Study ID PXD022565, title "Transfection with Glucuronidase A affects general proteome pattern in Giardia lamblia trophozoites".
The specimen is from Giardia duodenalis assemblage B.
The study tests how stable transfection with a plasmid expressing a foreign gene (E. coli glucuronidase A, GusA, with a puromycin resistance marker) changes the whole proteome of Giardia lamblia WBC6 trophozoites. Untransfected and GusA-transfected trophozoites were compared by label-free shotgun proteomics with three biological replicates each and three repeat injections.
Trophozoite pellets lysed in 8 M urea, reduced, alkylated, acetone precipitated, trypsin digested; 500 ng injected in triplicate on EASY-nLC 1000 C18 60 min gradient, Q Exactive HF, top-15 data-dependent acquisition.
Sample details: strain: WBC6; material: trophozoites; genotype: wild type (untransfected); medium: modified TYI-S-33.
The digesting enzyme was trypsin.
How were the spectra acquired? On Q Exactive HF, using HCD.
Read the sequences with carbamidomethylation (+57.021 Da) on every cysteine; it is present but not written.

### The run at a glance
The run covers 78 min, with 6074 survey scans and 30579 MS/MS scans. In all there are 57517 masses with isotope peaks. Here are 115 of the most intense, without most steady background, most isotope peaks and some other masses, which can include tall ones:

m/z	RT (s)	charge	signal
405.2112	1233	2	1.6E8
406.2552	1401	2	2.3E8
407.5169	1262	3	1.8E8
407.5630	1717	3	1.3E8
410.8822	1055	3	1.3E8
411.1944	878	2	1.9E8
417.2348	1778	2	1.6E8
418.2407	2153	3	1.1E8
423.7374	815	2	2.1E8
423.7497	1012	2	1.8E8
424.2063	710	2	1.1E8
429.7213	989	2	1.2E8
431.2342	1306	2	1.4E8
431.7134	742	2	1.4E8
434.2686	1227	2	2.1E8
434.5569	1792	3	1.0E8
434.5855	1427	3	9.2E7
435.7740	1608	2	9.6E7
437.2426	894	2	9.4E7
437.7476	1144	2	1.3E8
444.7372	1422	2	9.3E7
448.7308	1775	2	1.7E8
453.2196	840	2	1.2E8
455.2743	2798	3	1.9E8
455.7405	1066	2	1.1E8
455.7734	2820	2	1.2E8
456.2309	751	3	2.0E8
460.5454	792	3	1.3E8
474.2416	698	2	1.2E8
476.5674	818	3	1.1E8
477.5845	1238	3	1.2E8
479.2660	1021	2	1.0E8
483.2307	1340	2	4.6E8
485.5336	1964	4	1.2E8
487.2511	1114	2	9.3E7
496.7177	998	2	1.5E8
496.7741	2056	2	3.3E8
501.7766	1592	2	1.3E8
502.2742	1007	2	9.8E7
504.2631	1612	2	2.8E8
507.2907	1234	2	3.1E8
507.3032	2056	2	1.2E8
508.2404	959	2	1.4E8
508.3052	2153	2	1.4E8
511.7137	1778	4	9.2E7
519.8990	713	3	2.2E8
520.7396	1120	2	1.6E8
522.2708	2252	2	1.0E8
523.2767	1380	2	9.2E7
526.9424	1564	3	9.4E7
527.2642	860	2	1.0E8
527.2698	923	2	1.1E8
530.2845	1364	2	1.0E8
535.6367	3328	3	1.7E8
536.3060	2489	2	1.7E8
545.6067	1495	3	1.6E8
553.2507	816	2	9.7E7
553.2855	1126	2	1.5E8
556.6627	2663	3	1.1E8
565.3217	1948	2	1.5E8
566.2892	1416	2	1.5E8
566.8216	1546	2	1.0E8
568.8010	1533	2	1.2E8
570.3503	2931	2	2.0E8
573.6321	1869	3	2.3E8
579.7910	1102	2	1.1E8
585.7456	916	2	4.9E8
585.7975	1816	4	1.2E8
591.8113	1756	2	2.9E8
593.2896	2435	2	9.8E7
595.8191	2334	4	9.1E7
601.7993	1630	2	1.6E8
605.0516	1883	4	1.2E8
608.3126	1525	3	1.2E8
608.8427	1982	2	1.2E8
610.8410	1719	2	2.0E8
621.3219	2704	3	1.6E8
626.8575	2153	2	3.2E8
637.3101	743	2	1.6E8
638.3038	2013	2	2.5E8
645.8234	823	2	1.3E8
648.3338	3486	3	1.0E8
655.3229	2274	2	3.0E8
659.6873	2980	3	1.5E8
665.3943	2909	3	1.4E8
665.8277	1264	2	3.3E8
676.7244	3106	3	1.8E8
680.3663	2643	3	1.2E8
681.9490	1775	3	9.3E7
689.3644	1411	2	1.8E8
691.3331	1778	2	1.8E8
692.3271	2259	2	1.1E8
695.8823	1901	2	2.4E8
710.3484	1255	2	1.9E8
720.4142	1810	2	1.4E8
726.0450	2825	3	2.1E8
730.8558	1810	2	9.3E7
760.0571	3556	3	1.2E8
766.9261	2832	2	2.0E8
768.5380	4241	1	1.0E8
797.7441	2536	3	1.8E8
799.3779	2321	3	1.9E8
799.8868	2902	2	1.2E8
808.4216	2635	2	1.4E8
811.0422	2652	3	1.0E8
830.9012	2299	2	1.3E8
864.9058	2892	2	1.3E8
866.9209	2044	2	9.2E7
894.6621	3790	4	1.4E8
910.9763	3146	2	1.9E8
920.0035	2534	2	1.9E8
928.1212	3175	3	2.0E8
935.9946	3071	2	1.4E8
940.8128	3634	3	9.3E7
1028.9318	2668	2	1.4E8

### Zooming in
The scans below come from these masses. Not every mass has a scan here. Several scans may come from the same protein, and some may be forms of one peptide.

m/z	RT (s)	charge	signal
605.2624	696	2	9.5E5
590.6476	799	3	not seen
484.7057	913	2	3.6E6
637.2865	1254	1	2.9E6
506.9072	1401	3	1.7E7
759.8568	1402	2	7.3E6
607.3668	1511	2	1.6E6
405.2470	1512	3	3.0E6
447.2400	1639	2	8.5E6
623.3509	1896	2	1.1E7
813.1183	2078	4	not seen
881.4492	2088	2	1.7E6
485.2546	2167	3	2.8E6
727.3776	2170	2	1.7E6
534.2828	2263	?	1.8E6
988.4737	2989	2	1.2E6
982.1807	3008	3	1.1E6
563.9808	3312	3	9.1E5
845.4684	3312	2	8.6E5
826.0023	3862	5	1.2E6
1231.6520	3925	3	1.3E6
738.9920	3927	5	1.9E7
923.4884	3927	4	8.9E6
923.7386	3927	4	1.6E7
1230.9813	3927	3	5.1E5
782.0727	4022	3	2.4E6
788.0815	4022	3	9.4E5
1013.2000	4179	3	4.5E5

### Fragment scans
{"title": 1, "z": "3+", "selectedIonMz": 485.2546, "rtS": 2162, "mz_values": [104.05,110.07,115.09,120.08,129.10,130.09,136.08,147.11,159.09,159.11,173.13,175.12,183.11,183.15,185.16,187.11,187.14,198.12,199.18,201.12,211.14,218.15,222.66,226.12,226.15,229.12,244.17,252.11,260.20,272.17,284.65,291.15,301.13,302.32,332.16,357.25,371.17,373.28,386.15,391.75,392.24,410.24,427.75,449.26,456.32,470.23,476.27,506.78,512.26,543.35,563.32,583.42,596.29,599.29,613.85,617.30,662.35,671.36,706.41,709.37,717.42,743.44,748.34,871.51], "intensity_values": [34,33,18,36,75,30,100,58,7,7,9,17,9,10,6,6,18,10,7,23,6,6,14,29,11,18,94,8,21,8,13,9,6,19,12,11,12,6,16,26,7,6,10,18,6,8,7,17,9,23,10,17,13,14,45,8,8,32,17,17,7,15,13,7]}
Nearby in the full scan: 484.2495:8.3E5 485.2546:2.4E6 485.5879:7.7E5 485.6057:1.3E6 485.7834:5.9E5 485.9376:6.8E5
Assignment: KWNTSMYSVIPK 99%
Peak identities: 104.05 imm(M); 129.10 y1-H2O; 130.09 y1-NH3; 136.08 imm(Y); 147.11 y1; 159.09 imm(W); 226.15 y2-H2O; 244.17 y2; 357.25 y3; 456.32 y4; 512.26 b4-H2O; 543.35 y5; 599.29 b5-H2O; 617.30 b5; 706.41 y6; 748.34 b6

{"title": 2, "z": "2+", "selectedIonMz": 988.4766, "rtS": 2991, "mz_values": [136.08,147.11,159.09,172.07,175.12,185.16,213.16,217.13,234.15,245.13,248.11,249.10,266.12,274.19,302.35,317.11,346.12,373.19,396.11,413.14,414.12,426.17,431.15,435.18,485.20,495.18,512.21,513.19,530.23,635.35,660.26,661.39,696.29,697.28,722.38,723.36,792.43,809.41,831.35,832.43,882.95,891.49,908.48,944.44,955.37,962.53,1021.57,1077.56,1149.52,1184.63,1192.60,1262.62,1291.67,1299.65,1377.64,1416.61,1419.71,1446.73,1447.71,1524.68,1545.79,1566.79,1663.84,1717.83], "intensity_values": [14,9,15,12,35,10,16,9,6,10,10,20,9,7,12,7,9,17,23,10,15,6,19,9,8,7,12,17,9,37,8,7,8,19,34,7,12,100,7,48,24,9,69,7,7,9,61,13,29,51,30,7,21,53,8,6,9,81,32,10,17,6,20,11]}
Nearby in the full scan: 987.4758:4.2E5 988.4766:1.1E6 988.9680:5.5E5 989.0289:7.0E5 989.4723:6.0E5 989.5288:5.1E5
Assignment: NGSGDVFDYLVSSPTYVR 99%
Peak identities: 136.08 imm(Y); 172.07 b2; 175.12 y1; 185.16 internal LV-CO; 213.16 internal LV; 274.19 y2; 317.11 internal GSGD; 413.14 b5-H2O; 414.12 b5-NH3; 426.17 internal FDY; 431.15 b5; 512.21 b6-H2O; 513.19 b6-NH3; 530.23 b6; 635.35 y5; 660.26 b7-NH3; 722.38 y6; 809.41 y7; 908.48 y8; 955.37 b9; 1021.57 y9; 1149.52 b11-H2O; 1184.63 y10; 1299.65 y11; 1446.73 y12; 1545.79 y13; 1717.83 y15

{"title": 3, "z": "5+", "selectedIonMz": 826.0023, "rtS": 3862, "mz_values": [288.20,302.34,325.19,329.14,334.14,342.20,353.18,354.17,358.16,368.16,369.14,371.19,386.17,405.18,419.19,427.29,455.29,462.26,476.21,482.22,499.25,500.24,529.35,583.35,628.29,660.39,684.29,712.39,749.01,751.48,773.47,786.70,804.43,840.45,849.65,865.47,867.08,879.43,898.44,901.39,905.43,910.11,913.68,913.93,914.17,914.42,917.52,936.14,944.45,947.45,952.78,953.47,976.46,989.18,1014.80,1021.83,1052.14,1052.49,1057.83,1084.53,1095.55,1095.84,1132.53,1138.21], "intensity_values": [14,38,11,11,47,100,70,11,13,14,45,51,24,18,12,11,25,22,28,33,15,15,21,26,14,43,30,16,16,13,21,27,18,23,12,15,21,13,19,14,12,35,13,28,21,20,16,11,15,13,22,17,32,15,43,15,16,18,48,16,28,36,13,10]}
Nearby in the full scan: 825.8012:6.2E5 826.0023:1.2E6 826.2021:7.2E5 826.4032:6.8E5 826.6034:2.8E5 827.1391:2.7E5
Assignment: none found

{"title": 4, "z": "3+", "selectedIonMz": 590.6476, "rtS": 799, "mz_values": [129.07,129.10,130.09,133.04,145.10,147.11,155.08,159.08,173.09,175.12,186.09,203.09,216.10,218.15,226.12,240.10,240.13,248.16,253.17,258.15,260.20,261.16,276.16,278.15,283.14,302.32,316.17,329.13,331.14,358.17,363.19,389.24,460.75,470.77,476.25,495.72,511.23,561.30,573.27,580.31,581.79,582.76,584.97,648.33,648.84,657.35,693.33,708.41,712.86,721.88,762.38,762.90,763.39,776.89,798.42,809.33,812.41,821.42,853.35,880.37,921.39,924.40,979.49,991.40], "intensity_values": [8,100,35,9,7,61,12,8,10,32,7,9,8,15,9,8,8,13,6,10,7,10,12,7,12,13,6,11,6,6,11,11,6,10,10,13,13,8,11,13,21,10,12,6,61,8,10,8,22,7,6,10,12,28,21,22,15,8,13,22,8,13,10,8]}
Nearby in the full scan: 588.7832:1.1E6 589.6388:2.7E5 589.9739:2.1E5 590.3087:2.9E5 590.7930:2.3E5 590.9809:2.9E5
Assignment: IRDAGTAVRPSGDQQAK 90%
Peak identities: 129.10 y1-H2O; 130.09 y1-NH3; 147.11 y1; 218.15 y2; 253.17 b2-NH3; 358.17 y7-H2O^2+; 470.77 b9^2+; 584.97 precursor-NH3^3+; 648.84 b13^2+; 712.86 b14^2+; 776.89 b15^2+; 812.41 b16^2+

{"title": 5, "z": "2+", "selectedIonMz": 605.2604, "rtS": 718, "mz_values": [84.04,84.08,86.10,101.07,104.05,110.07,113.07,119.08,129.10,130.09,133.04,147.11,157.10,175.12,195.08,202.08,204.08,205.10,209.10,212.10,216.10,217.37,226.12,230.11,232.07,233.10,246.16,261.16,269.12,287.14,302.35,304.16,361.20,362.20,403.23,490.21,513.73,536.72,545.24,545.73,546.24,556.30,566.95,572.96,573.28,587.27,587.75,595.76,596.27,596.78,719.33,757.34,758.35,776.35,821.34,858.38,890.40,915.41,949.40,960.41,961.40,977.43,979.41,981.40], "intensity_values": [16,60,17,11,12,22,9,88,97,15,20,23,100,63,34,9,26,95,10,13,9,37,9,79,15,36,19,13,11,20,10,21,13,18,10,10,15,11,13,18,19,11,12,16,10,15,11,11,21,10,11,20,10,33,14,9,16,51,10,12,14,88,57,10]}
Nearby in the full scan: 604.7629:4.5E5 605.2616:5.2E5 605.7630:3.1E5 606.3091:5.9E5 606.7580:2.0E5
Assignment: TMSNGNTEEAR 99%
Peak identities: 84.04 imm(E-H2O); 104.05 imm(M); 175.12 y1; 205.10 a2; 233.10 b2; 246.16 y2; 545.73 y10-H2O^2+; 719.33 y6; 776.35 y7; 890.40 y8; 960.41 y9-NH3; 977.43 y9

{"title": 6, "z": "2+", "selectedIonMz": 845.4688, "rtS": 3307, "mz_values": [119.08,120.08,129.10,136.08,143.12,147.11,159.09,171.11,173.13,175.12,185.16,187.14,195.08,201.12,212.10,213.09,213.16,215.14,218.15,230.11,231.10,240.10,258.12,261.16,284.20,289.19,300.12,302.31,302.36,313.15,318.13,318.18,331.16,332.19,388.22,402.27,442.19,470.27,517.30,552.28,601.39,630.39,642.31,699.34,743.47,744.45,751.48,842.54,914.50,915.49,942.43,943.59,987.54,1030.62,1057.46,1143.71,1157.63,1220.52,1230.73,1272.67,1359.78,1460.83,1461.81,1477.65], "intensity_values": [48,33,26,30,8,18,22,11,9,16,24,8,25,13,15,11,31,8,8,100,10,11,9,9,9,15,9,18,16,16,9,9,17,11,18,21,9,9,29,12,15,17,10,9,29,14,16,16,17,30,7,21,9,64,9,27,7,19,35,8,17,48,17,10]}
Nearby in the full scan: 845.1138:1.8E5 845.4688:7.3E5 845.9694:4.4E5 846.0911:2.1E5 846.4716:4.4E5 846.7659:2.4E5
Assignment: TQTESLSTVLIDLAAK 99%
Peak identities: 129.10 y1-H2O; 147.11 y1; 185.16 internal VL-CO; 201.12 y2-NH3; 212.10 b2-H2O; 213.09 b2-NH3; 213.16 internal VL; 218.15 y2; 230.11 b2; 231.10 internal TE; 289.19 y3; 300.12 internal TES-H2O; 313.15 b3-H2O; 318.13 internal TES; 331.16 b3; 402.27 y4; 442.19 b4-H2O; 517.30 y5; 630.39 y6; 642.31 b6-H2O; 743.47 y7; 842.54 y8; 943.59 y9; 1030.62 y10; 1143.71 y11; 1230.73 y12; 1359.78 y13; 1460.83 y14

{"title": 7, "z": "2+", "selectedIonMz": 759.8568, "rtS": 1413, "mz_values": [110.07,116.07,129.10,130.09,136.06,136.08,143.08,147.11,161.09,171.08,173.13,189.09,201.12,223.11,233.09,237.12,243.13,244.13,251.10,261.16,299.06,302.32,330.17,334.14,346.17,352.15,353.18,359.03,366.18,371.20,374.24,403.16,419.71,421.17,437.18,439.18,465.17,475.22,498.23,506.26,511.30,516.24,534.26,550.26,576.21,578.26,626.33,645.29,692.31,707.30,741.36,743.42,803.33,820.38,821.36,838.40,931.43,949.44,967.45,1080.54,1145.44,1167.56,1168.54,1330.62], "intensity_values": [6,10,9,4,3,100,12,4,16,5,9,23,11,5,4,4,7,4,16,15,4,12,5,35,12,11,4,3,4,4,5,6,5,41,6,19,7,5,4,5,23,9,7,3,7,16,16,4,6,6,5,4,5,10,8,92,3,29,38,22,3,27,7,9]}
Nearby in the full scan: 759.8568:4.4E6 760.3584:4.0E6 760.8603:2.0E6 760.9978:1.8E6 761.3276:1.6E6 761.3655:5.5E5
Assignment: STYSIEPDDHINK 99%
Peak identities: 110.07 imm(H); 129.10 y1-H2O; 130.09 y1-NH3; 136.08 imm(Y); 147.11 y1; 161.09 a2; 171.08 b2-H2O; 173.13 internal SI-CO; 189.09 b2; 201.12 internal SI; 223.11 internal YS-CO; 233.09 internal YS-H2O; 243.13 internal IE; 244.13 y2-NH3; 251.10 internal YS; 261.16 y2; 330.17 internal SIE; 334.14 b3-H2O; 352.15 b3; 366.18 internal DHI; 374.24 y3; 419.71 y7^2+; 421.17 b4-H2O; 439.18 b4; 465.17 internal PDDH; 475.22 y8-H2O^2+; 511.30 y4; 534.26 b5-H2O; 578.26 internal PDDHI; 626.33 y5; 838.40 y7; 949.44 y8-H2O; 967.45 y8; 1080.54 y9; 1167.56 y10; 1330.62 y11

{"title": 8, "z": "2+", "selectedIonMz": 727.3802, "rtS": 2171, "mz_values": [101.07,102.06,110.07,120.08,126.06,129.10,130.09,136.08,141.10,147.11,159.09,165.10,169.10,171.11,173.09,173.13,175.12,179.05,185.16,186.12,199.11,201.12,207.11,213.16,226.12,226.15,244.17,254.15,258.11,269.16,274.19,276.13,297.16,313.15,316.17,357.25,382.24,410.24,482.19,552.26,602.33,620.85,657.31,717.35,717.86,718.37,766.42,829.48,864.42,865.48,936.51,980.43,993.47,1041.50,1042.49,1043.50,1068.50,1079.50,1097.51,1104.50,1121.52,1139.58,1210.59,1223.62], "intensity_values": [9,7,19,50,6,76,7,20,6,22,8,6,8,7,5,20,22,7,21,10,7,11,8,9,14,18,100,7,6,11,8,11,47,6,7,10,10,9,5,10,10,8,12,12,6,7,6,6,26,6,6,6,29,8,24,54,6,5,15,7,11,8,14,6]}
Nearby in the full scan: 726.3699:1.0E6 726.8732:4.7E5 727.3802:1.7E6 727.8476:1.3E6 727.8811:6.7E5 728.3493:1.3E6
Same neutral mass as scan 1, at another charge and at about the same time. Shared peaks include that scan's y1, y2 and y3.
Assignment: KWNTSMYSVIPK 90%
Peak identities: 129.10 y1-H2O; 130.09 y1-NH3; 136.08 imm(Y); 147.11 y1; 159.09 imm(W); 226.15 y2-H2O; 244.17 y2; 357.25 y3; 718.37 precursor-H2O^2+; 980.43 b8-H2O; 1079.50 b9-H2O; 1097.51 b9; 1139.58 y10; 1210.59 b10
Looks chimeric with: VSFQEFDQAEVR (2+, m/z 727.85): 175.12 y1; 274.19 y2; 717.35 y6; 864.42 y7; 993.47 y8; 1121.52 y9

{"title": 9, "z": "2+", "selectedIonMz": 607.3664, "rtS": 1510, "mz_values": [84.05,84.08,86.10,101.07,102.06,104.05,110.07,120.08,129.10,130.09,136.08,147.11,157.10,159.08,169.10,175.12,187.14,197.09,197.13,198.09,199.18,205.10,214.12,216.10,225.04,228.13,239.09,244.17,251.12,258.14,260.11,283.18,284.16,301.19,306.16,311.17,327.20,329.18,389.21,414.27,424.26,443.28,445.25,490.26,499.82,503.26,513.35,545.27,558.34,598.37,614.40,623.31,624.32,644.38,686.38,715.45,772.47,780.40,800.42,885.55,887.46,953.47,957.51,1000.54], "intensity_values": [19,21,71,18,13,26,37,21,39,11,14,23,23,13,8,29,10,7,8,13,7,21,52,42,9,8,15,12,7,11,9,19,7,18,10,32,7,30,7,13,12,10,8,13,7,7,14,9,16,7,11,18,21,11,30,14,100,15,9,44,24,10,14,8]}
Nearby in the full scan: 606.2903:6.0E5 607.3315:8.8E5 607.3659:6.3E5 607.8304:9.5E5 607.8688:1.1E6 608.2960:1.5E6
Assignment: GGTLLGTTPIRK 99%
Source protein: Aldose reductase/ NAD(P)H oxidoreductase (QR46_4502, A0A132NN83)
Peak identities: 84.08 imm(K-NH3); 86.10 imm(L/I); 129.10 y1-H2O; 130.09 y1-NH3; 147.11 y1; 198.09 b3-H2O; 216.10 b3; 301.19 a4; 311.17 b4-H2O; 329.18 b4; 424.26 b5-H2O; 443.28 y8^2+; 499.82 y9^2+; 513.35 y4; 614.40 y5; 715.45 y6; 772.47 y7; 885.55 y8
Looks chimeric with: VNISNPVTGANK (2+, m/z 607.33): 214.12 b2; 327.20 b3; 389.21 y4; 490.26 y5; 686.38 y7; 800.42 y8; 887.46 y9; 1000.54 y10

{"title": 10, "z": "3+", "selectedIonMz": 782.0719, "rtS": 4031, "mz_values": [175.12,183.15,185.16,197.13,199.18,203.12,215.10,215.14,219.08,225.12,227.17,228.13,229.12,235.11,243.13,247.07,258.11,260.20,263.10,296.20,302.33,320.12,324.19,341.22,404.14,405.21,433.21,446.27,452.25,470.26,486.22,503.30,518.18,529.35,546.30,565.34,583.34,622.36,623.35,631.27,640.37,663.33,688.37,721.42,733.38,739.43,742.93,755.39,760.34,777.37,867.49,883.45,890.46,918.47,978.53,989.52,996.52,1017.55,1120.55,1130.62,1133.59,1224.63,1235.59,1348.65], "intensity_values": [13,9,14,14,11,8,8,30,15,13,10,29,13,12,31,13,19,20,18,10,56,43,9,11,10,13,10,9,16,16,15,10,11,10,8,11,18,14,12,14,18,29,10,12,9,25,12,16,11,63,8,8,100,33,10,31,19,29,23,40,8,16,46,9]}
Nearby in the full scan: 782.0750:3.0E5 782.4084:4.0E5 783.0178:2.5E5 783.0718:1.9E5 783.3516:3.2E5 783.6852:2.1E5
Assignment: ELVQLGVQEIDMVINCGWLK 99%
Source protein: deoxyribose-phosphate aldolase (QR46_3879, A0A132NPX8)
Peak identities: 215.14 a2; 219.08 internal DM-CO; 225.12 b2-H2O; 228.13 internal VQ; 229.12 internal ID; 243.13 b2; 247.07 internal DM; 258.11 internal QE; 260.20 y2; 324.19 b3-H2O; 341.22 internal LVQ; 404.14 internal CGW; 446.27 y3; 452.25 b4-H2O; 470.26 b4; 486.22 internal QEID; 503.30 y4; 518.18 internal NCGW; 565.34 b5-H2O; 583.34 b5; 622.36 b6-H2O; 623.35 b6-NH3; 640.37 b6; 663.33 y5; 721.42 b7-H2O; 739.43 b7; 760.34 y6-NH3; 777.37 y6; 867.49 b8; 890.46 y7; 978.53 b9-H2O; 989.52 y8; 996.52 b9; 1120.55 y9; 1224.63 b11; 1235.59 y10; 1348.65 y11

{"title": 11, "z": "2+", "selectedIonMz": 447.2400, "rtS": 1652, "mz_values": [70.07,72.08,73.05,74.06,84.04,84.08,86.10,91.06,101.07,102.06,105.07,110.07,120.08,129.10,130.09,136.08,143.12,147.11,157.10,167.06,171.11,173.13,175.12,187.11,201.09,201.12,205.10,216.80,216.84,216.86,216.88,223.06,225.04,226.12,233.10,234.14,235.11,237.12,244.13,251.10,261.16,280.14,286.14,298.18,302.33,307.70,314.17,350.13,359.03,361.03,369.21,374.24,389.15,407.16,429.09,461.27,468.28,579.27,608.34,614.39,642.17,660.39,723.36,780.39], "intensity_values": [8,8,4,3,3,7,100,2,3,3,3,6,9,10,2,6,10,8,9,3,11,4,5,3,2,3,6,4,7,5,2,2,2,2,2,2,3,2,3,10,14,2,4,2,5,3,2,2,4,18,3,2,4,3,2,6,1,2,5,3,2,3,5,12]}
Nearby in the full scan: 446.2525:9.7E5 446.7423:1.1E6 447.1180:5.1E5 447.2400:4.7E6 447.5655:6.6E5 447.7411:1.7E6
Assignment: LGDFSINK 99%
Peak identities: 84.08 imm(K-NH3); 86.10 imm(L/I); 120.08 imm(F); 129.10 y1-H2O; 130.09 y1-NH3; 143.12 a2; 147.11 y1; 171.11 b2; 173.13 internal SI-CO; 201.12 internal SI; 235.11 internal FS; 244.13 y2-NH3; 261.16 y2; 286.14 b3; 350.13 internal DFS; 374.24 y3; 407.16 internal GDFS; 461.27 y4; 608.34 y5; 723.36 y6; 780.39 y7

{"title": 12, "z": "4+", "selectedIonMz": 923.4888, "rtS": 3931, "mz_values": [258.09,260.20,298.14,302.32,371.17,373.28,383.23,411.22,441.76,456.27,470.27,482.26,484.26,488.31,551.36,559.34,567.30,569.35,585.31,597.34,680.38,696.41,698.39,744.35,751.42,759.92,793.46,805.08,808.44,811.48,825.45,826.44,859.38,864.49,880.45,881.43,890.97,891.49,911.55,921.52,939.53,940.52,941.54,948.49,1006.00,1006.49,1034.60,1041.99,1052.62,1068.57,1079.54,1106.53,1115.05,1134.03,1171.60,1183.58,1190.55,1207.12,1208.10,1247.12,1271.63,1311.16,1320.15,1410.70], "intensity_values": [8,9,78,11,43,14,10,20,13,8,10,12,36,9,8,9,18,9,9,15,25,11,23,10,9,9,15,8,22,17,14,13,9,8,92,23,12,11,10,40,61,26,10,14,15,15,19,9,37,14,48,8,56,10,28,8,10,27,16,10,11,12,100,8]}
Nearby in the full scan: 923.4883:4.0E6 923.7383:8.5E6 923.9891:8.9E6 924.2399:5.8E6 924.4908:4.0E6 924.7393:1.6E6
Assignment: LPCLLTIAGIPEALAFDDIKENLDKDEHADILK 99%
Peak identities: 258.09 internal PC; 260.20 y2; 298.14 internal PEA; 371.17 b3; 373.28 y3; 411.22 internal IPEA; 482.26 internal PEALA; 484.26 b4; 488.31 y4; 559.34 y5; 585.31 internal PCLLT; 597.34 b5; 680.38 b6-H2O; 696.41 y6; 698.39 b6; 793.46 b7-H2O; 805.08 y21^3+; 811.48 b7; 825.45 y7; 864.49 b8-H2O; 880.45 y23^3+; 890.97 y15^2+; 921.52 b9-H2O; 939.53 b9; 948.49 y16^2+; 1006.00 y17^2+; 1034.60 b10-H2O; 1052.62 b10; 1068.57 y9; 1079.54 y18^2+; 1106.53 y19-NH3^2+; 1115.05 y19^2+; 1171.60 y20^2+; 1183.58 y10; 1207.12 y21^2+; 1271.63 y22^2+; 1311.16 y23-H2O^2+; 1320.15 y23^2+

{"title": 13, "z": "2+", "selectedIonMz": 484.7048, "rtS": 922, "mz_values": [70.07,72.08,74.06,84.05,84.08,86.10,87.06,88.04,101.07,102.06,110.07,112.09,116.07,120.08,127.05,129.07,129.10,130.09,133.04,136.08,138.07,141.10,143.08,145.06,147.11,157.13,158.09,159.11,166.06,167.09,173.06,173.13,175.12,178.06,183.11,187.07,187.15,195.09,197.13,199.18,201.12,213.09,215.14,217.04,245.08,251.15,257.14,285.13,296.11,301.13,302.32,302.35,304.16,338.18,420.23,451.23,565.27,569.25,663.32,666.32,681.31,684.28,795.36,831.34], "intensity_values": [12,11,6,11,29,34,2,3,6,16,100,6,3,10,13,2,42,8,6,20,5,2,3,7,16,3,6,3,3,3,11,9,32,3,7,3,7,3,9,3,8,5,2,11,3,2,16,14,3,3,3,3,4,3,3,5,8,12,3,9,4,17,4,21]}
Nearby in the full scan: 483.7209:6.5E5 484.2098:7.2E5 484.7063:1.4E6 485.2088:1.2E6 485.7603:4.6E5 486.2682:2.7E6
Assignment: HFDCAYR 99%
Source protein: Aldose reductase/ NAD(P)H oxidoreductase (QR46_4502, A0A132NN83)
Peak identities: 88.04 imm(D); 110.07 imm(H); 112.09 imm(R-NH3); 120.08 imm(F); 133.04 imm(C(cam)); 136.08 imm(Y); 158.09 y1-NH3; 175.12 y1; 257.14 a2; 285.13 b2; 338.18 y2; 569.25 y4; 684.28 y5; 831.34 y6

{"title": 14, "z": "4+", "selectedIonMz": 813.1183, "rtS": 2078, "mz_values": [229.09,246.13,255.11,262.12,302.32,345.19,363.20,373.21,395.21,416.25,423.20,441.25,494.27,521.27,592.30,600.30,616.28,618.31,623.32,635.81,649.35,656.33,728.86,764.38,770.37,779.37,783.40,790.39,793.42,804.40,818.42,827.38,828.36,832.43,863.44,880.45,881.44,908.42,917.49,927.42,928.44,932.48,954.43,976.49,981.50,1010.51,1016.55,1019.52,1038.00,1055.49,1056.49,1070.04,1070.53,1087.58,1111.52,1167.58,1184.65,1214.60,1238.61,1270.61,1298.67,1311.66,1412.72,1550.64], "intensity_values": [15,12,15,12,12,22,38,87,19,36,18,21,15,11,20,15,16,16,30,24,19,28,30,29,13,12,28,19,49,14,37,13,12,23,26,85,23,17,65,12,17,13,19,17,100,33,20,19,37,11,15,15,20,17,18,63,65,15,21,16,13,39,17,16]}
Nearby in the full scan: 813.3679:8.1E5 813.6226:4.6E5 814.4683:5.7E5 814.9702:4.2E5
Assignment: TATDPATSCVTEKECTDAPGFFVDTTDGKK 60%; or anything else 40%
Peak identities: 649.35 y6; 656.33 y12^2+; 764.38 y7; 863.44 y8; 954.43 y26^3+; 1010.51 y9; 1214.60 y11; 1311.66 y12

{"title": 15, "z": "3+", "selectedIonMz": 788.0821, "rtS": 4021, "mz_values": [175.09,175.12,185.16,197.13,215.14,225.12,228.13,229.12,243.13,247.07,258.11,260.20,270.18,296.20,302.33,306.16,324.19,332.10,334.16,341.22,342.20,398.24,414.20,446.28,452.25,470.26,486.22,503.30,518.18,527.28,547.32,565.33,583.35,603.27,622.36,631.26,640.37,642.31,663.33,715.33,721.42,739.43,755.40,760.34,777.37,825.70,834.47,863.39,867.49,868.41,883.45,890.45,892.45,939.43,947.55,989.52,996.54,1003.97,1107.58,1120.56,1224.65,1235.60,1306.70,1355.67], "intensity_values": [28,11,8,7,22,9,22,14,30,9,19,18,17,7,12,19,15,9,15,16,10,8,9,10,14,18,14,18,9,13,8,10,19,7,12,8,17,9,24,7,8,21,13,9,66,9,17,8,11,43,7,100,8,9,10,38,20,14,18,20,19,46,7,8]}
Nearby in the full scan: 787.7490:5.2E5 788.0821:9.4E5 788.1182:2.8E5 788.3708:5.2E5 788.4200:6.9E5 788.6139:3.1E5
Assignment: ELVQLGVQEIDM(ox)VINCGWLK picked at isotope +2 90%
Source protein: deoxyribose-phosphate aldolase (QR46_3879, A0A132NPX8)
Peak identities: 215.14 a2; 225.12 b2-H2O; 228.13 internal VQ; 229.12 internal ID; 243.13 b2; 258.11 internal QE; 260.20 y2; 270.18 internal LGV; 324.19 b3-H2O; 332.10 internal NCG; 341.22 internal LVQ; 342.20 b3; 398.24 internal VQLG; 414.20 internal GVQE; 446.28 y3; 452.25 b4-H2O; 470.26 b4; 486.22 internal QEID; 503.30 y4; 518.18 internal NCGW; 565.33 b5-H2O; 583.35 b5; 622.36 b6-H2O; 640.37 b6; 663.33 y5; 721.42 b7-H2O; 739.43 b7; 760.34 y6-NH3; 777.37 y6; 867.49 b8; 890.45 y7; 989.52 y8; 996.54 b9; 1107.58 y19-NH3^2+; 1224.65 b11

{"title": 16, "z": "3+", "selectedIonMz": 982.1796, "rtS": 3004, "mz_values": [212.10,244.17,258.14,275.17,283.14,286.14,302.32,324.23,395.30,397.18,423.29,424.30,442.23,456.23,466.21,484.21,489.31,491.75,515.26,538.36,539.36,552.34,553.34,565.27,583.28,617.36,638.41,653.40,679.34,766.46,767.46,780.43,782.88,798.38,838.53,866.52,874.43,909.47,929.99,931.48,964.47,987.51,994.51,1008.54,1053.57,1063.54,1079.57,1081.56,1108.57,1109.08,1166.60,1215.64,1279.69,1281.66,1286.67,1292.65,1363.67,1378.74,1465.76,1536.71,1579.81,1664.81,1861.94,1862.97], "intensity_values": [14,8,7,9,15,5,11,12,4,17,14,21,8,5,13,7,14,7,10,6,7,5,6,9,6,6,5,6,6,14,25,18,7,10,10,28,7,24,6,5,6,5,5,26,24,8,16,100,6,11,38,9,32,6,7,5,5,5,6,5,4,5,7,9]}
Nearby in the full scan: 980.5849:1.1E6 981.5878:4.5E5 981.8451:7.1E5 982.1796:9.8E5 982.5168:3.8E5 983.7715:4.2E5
Assignment: ERTQPGELAVPNANSVLSAVEYQTIQK picked at isotope +2 99%
Peak identities: 212.10 internal PN; 258.14 y2-NH3; 275.17 y2; 283.14 internal QPG; 397.18 internal PNAN; 456.23 b8^2+; 484.21 internal PNANS; 489.31 y4; 491.75 b9^2+; 515.26 b4; 583.28 internal PNANSV; 617.36 y5; 780.43 y6; 782.88 b15^2+; 798.38 b7; 874.43 y16-NH3^2+; 909.47 y7; 931.48 y17^2+; 964.47 b9-H2O; 1008.54 y8; 1053.57 a10; 1063.54 b10-H2O; 1079.57 y9; 1081.56 b10; 1166.60 y10; 1279.69 y11; 1292.65 b12; 1363.67 b13; 1378.74 y12; 1465.76 y13; 1579.81 y14; 1861.94 y17

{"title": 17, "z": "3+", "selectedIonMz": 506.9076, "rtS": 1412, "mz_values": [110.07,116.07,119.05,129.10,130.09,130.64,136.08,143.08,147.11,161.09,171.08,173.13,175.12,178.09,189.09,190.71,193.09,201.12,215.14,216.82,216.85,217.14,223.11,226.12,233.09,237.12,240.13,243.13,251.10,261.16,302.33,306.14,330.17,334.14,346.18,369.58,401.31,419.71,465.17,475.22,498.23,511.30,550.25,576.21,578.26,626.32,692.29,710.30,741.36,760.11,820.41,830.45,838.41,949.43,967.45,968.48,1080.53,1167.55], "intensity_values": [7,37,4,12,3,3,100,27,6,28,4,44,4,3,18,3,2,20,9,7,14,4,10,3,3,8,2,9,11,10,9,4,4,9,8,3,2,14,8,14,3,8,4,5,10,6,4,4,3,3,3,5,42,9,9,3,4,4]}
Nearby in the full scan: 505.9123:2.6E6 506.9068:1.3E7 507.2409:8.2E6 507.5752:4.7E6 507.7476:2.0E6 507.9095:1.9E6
The same neutral mass as scan 7, in a different charge state and at about the same time. Recurring here: scan 7's y1, y2, y4, y5, y7, y7^2+, y8 and y9.
Assignment: STYSIEPDDHINK 99%
Peak identities: 110.07 imm(H); 129.10 y1-H2O; 130.09 y1-NH3; 136.08 imm(Y); 147.11 y1; 161.09 a2; 171.08 b2-H2O; 173.13 internal SI-CO; 189.09 b2; 201.12 internal SI; 215.14 internal IE-CO; 223.11 internal YS-CO; 233.09 internal YS-H2O; 243.13 internal IE; 251.10 internal YS; 261.16 y2; 330.17 internal SIE; 334.14 b3-H2O; 419.71 y7^2+; 465.17 internal PDDH; 475.22 y8-H2O^2+; 511.30 y4; 578.26 internal PDDHI; 626.32 y5; 741.36 y6; 838.41 y7; 949.43 y8-H2O; 967.45 y8; 1080.53 y9

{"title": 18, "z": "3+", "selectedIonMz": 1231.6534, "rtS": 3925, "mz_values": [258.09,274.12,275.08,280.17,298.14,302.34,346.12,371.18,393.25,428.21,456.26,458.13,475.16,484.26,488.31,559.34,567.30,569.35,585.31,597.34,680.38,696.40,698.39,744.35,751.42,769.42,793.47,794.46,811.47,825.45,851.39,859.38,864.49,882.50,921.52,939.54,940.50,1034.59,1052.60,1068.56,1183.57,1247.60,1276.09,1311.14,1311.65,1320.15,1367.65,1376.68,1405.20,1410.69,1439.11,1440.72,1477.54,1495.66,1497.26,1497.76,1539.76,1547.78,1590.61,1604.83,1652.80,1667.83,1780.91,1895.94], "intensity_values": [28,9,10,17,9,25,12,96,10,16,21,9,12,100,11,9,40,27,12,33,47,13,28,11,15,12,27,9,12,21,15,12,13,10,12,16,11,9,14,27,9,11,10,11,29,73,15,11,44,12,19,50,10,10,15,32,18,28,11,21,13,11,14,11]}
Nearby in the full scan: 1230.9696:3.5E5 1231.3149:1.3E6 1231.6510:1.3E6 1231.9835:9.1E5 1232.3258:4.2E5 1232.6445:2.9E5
Assignment: LPCLLTIAGIPEALAFDDIKENLDKDEHADILK picked at isotope +2 99%
Peak identities: 258.09 internal PC; 274.12 internal CL; 298.14 internal PEA; 371.18 b3; 456.26 a4; 484.26 b4; 488.31 y4; 559.34 y5; 585.31 internal PCLLT; 597.34 b5; 680.38 b6-H2O; 696.40 y6; 698.39 b6; 793.47 b7-H2O; 811.47 b7; 825.45 y7; 864.49 b8-H2O; 882.50 b8; 921.52 b9-H2O; 939.54 b9; 1034.59 b10-H2O; 1052.60 b10; 1068.56 y9; 1183.57 y10; 1311.14 y23-H2O^2+; 1311.65 y23-NH3^2+; 1320.15 y23^2+; 1376.68 y24^2+; 1405.20 y25^2+; 1410.69 y12; 1440.72 y26^2+; 1497.26 y27^2+; 1497.76 y27^2+ 13C; 1539.76 y13; 1547.78 y28^2+; 1667.83 y14; 1780.91 y32-NH3^2+; 1895.94 y16

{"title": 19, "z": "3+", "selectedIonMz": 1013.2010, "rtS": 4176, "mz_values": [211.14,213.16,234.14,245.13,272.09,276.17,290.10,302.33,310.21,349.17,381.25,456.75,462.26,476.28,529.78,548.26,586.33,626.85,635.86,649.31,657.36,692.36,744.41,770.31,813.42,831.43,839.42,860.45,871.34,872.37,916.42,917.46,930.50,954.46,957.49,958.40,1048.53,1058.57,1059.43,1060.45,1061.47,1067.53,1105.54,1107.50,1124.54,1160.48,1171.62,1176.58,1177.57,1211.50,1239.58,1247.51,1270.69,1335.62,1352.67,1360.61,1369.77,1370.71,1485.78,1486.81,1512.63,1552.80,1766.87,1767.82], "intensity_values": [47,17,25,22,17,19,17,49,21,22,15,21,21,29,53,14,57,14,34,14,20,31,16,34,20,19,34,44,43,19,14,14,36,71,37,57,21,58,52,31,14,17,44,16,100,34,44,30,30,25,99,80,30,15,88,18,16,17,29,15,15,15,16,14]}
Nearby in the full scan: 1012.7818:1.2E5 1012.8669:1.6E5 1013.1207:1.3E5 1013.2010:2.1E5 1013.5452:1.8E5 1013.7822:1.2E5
Assignment: RQLSTASSVQIVVDSLIDGIDFSESLTR picked at isotope +1 99%
Peak identities: 213.16 internal IV; 276.17 y2; 456.75 b9-H2O^2+; 476.28 y4; 529.78 b10^2+; 586.33 b5; 626.85 b12-H2O^2+; 635.86 b12^2+; 657.36 b6; 692.36 y6; 744.41 b7; 813.42 b8-H2O; 831.43 b8; 839.42 y7; 930.50 b9; 954.46 y8; 1058.57 b10; 1067.53 y9; 1124.54 y10; 1171.62 b11; 1239.58 y11; 1270.69 b12; 1352.67 y12; 1369.77 b13; 1552.80 y14; 1766.87 y16

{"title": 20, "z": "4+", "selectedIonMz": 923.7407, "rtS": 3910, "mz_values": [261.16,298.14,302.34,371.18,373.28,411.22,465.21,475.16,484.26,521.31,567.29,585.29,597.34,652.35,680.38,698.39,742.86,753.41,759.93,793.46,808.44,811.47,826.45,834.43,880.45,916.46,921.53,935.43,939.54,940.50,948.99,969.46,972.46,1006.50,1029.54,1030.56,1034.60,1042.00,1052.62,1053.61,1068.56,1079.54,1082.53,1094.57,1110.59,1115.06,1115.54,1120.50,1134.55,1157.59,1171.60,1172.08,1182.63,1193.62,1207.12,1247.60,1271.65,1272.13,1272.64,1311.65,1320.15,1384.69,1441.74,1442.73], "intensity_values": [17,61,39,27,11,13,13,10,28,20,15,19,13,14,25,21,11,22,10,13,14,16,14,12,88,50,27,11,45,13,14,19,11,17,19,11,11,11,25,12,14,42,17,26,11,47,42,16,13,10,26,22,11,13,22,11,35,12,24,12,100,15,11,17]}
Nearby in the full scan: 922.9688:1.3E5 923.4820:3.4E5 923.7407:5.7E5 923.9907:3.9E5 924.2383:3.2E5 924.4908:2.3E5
Assignment: LPCLLTIAGIPEALAFDDIKENLDKDEHADILK picked at isotope +1 90%
Peak identities: 298.14 internal PEA; 371.18 b3; 373.28 y3; 411.22 internal IPEA; 484.26 b4; 597.34 b5; 680.38 b6-H2O; 698.39 b6; 793.46 b7-H2O; 811.47 b7; 834.43 y14^2+; 880.45 y23^3+; 921.53 b9-H2O; 939.54 b9; 1034.60 b10-H2O; 1052.62 b10; 1068.56 y9; 1079.54 y18^2+; 1115.06 y19^2+; 1171.60 y20^2+; 1207.12 y21^2+; 1271.65 y22^2+; 1311.65 y23-NH3^2+; 1320.15 y23^2+

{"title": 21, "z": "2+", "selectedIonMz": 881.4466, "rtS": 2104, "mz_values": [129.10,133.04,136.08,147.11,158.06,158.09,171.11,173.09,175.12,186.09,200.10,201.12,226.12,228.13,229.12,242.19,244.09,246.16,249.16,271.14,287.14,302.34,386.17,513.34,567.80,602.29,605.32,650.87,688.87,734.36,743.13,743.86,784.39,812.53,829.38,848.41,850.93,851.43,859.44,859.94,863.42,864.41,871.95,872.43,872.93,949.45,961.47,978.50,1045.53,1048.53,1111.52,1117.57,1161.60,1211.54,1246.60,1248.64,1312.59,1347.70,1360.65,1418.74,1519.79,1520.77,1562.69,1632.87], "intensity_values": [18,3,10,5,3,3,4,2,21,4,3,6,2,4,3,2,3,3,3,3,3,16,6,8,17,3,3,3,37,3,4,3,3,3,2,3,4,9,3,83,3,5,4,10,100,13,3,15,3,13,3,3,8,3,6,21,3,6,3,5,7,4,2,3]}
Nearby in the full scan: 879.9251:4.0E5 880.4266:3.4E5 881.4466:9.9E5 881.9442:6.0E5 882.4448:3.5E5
Assignment: ENTKLQSIICERDR 45%; or anything else 55%
Source protein: Uncharacterized protein (QR46_2020, A0A132NW93), if the peptide is right
Peak identities: 133.04 imm(C(cam)); 158.09 y1-NH3; 175.12 y1; 244.09 b2; 784.39 b7-NH3; 848.41 y6; 872.43 precursor-H2O^2+; 872.93 precursor-NH3^2+; 961.47 y7; 1048.53 y8; 1632.87 y13

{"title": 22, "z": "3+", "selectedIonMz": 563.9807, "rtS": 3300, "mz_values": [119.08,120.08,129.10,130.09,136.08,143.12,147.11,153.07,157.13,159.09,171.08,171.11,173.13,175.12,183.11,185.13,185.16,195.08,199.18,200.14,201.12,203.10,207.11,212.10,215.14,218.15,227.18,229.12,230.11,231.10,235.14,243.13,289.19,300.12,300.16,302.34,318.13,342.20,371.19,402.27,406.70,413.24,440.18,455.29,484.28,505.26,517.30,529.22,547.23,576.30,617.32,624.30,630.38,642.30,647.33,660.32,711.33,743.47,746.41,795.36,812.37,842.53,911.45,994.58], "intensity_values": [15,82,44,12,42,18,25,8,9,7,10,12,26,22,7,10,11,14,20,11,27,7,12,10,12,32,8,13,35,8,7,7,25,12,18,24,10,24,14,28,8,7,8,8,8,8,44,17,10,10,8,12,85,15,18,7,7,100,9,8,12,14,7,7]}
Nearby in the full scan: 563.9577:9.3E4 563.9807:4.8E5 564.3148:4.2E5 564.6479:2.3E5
Same neutral mass as scan 6, at another charge and at about the same time. Shared peaks include that scan's y1, y2, y3, y4, y5, y6, y7 and y8.
Assignment: TQTESLSTVLIDLAAK 99%
Peak identities: 129.10 y1-H2O; 130.09 y1-NH3; 147.11 y1; 157.13 internal LA-CO; 185.13 internal LA; 199.18 internal LI-CO; 200.14 y2-H2O; 201.12 y2-NH3; 203.10 internal TE-CO; 212.10 b2-H2O; 218.15 y2; 227.18 internal LI; 229.12 internal ID; 230.11 b2; 231.10 internal TE; 289.19 y3; 300.12 internal TES-H2O; 300.16 internal DLA; 318.13 internal TES; 342.20 internal LID; 371.19 internal DLAA; 402.27 y4; 455.29 internal LIDL; 517.30 y5; 529.22 b5-H2O; 547.23 b5; 630.38 y6; 642.30 b6-H2O; 660.32 b6; 743.47 y7; 842.53 y8

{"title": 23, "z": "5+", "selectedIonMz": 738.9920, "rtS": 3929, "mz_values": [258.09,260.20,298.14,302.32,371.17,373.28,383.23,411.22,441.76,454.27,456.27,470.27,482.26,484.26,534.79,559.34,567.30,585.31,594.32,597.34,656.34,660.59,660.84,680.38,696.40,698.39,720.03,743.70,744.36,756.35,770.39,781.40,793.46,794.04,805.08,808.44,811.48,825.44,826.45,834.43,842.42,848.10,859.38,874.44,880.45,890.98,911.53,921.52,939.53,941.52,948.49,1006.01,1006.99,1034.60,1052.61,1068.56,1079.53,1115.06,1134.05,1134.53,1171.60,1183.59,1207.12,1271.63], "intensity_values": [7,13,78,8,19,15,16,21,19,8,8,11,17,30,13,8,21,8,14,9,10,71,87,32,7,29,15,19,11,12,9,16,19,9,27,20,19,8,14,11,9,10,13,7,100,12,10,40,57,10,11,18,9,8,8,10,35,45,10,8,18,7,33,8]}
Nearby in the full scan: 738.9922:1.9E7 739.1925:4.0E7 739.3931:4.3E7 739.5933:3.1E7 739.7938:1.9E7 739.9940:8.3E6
The same neutral mass as scan 12, in a different charge state and at about the same time. Recurring here: scan 12's y17^2+, y18^2+, y19^2+, y20^2+, y21^2+, y21^3+, y22^2+ and y23^3+.
Assignment: LPCLLTIAGIPEALAFDDIKENLDKDEHADILK 99%
Peak identities: 258.09 internal PC; 260.20 y2; 298.14 internal PEA; 371.17 b3; 373.28 y3; 411.22 internal IPEA; 482.26 internal PEALA; 484.26 b4; 534.79 y9^2+; 559.34 y5; 585.31 internal PCLLT; 594.32 y15^3+; 597.34 b5; 680.38 b6-H2O; 696.40 y6; 698.39 b6; 720.03 y18^3+; 743.70 y19^3+; 770.39 y13^2+; 781.40 y20^3+; 793.46 b7-H2O; 805.08 y21^3+; 811.48 b7; 825.44 y7; 834.43 y14^2+; 848.10 y22^3+; 880.45 y23^3+; 890.98 y15^2+; 921.52 b9-H2O; 939.53 b9; 948.49 y16^2+; 1006.01 y17^2+; 1034.60 b10-H2O; 1052.61 b10; 1068.56 y9; 1079.53 y18^2+; 1115.06 y19^2+; 1171.60 y20^2+; 1183.59 y10; 1207.12 y21^2+; 1271.63 y22^2+

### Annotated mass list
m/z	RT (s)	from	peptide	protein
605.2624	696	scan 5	TMSNGNTEEAR	-
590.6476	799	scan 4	IRDAGTAVRPSGDQQAK	-
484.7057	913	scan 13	HFDCAYR	Aldose reductase/ NAD(P)H oxidoreductase (A0A132NN83)
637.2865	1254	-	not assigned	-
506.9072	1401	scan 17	STYSIEPDDHINK	-
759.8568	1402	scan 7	STYSIEPDDHINK	-
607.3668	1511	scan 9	GGTLLGTTPIRK	Aldose reductase/ NAD(P)H oxidoreductase (A0A132NN83)
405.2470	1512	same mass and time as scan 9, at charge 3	GGTLLGTTPIRK	Aldose reductase/ NAD(P)H oxidoreductase (A0A132NN83)
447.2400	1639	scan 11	LGDFSINK	-
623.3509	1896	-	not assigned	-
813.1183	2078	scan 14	TATDPATSCVTEKECTDAPGFFVDTTDGKK (uncertain)	-
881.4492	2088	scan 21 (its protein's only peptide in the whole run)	ENTKLQSIICERDR (only a guess)	Uncharacterized protein (A0A132NW93), if the peptide is right (rests on one peptide)
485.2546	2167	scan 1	KWNTSMYSVIPK	-
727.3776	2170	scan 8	KWNTSMYSVIPK	-
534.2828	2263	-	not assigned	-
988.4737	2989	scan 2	NGSGDVFDYLVSSPTYVR	-
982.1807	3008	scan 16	ERTQPGELAVPNANSVLSAVEYQTIQK picked at isotope +2	-
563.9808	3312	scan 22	TQTESLSTVLIDLAAK	-
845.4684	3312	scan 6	TQTESLSTVLIDLAAK	-
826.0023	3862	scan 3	not assigned	-
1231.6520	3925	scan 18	LPCLLTIAGIPEALAFDDIKENLDKDEHADILK picked at isotope +2	-
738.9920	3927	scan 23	LPCLLTIAGIPEALAFDDIKENLDKDEHADILK	-
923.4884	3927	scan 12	LPCLLTIAGIPEALAFDDIKENLDKDEHADILK	-
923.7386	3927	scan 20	LPCLLTIAGIPEALAFDDIKENLDKDEHADILK picked at isotope +1	-
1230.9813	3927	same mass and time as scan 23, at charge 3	LPCLLTIAGIPEALAFDDIKENLDKDEHADILK	-
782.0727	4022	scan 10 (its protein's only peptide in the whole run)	ELVQLGVQEIDMVINCGWLK	deoxyribose-phosphate aldolase (A0A132NPX8) (rests on one peptide)
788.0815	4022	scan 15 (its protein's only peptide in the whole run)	ELVQLGVQEIDM(ox)VINCGWLK picked at isotope +2	deoxyribose-phosphate aldolase (A0A132NPX8) (rests on one peptide)
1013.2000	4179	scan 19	RQLSTASSVQIVVDSLIDGIDFSESLTR picked at isotope +1	-

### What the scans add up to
- Scans 9 and 13: 2 peptides of Aldose reductase/ NAD(P)H oxidoreductase (QR46_4502, A0A132NN83). These scans cover residues 31-37 and 122-133 of its 303 residues.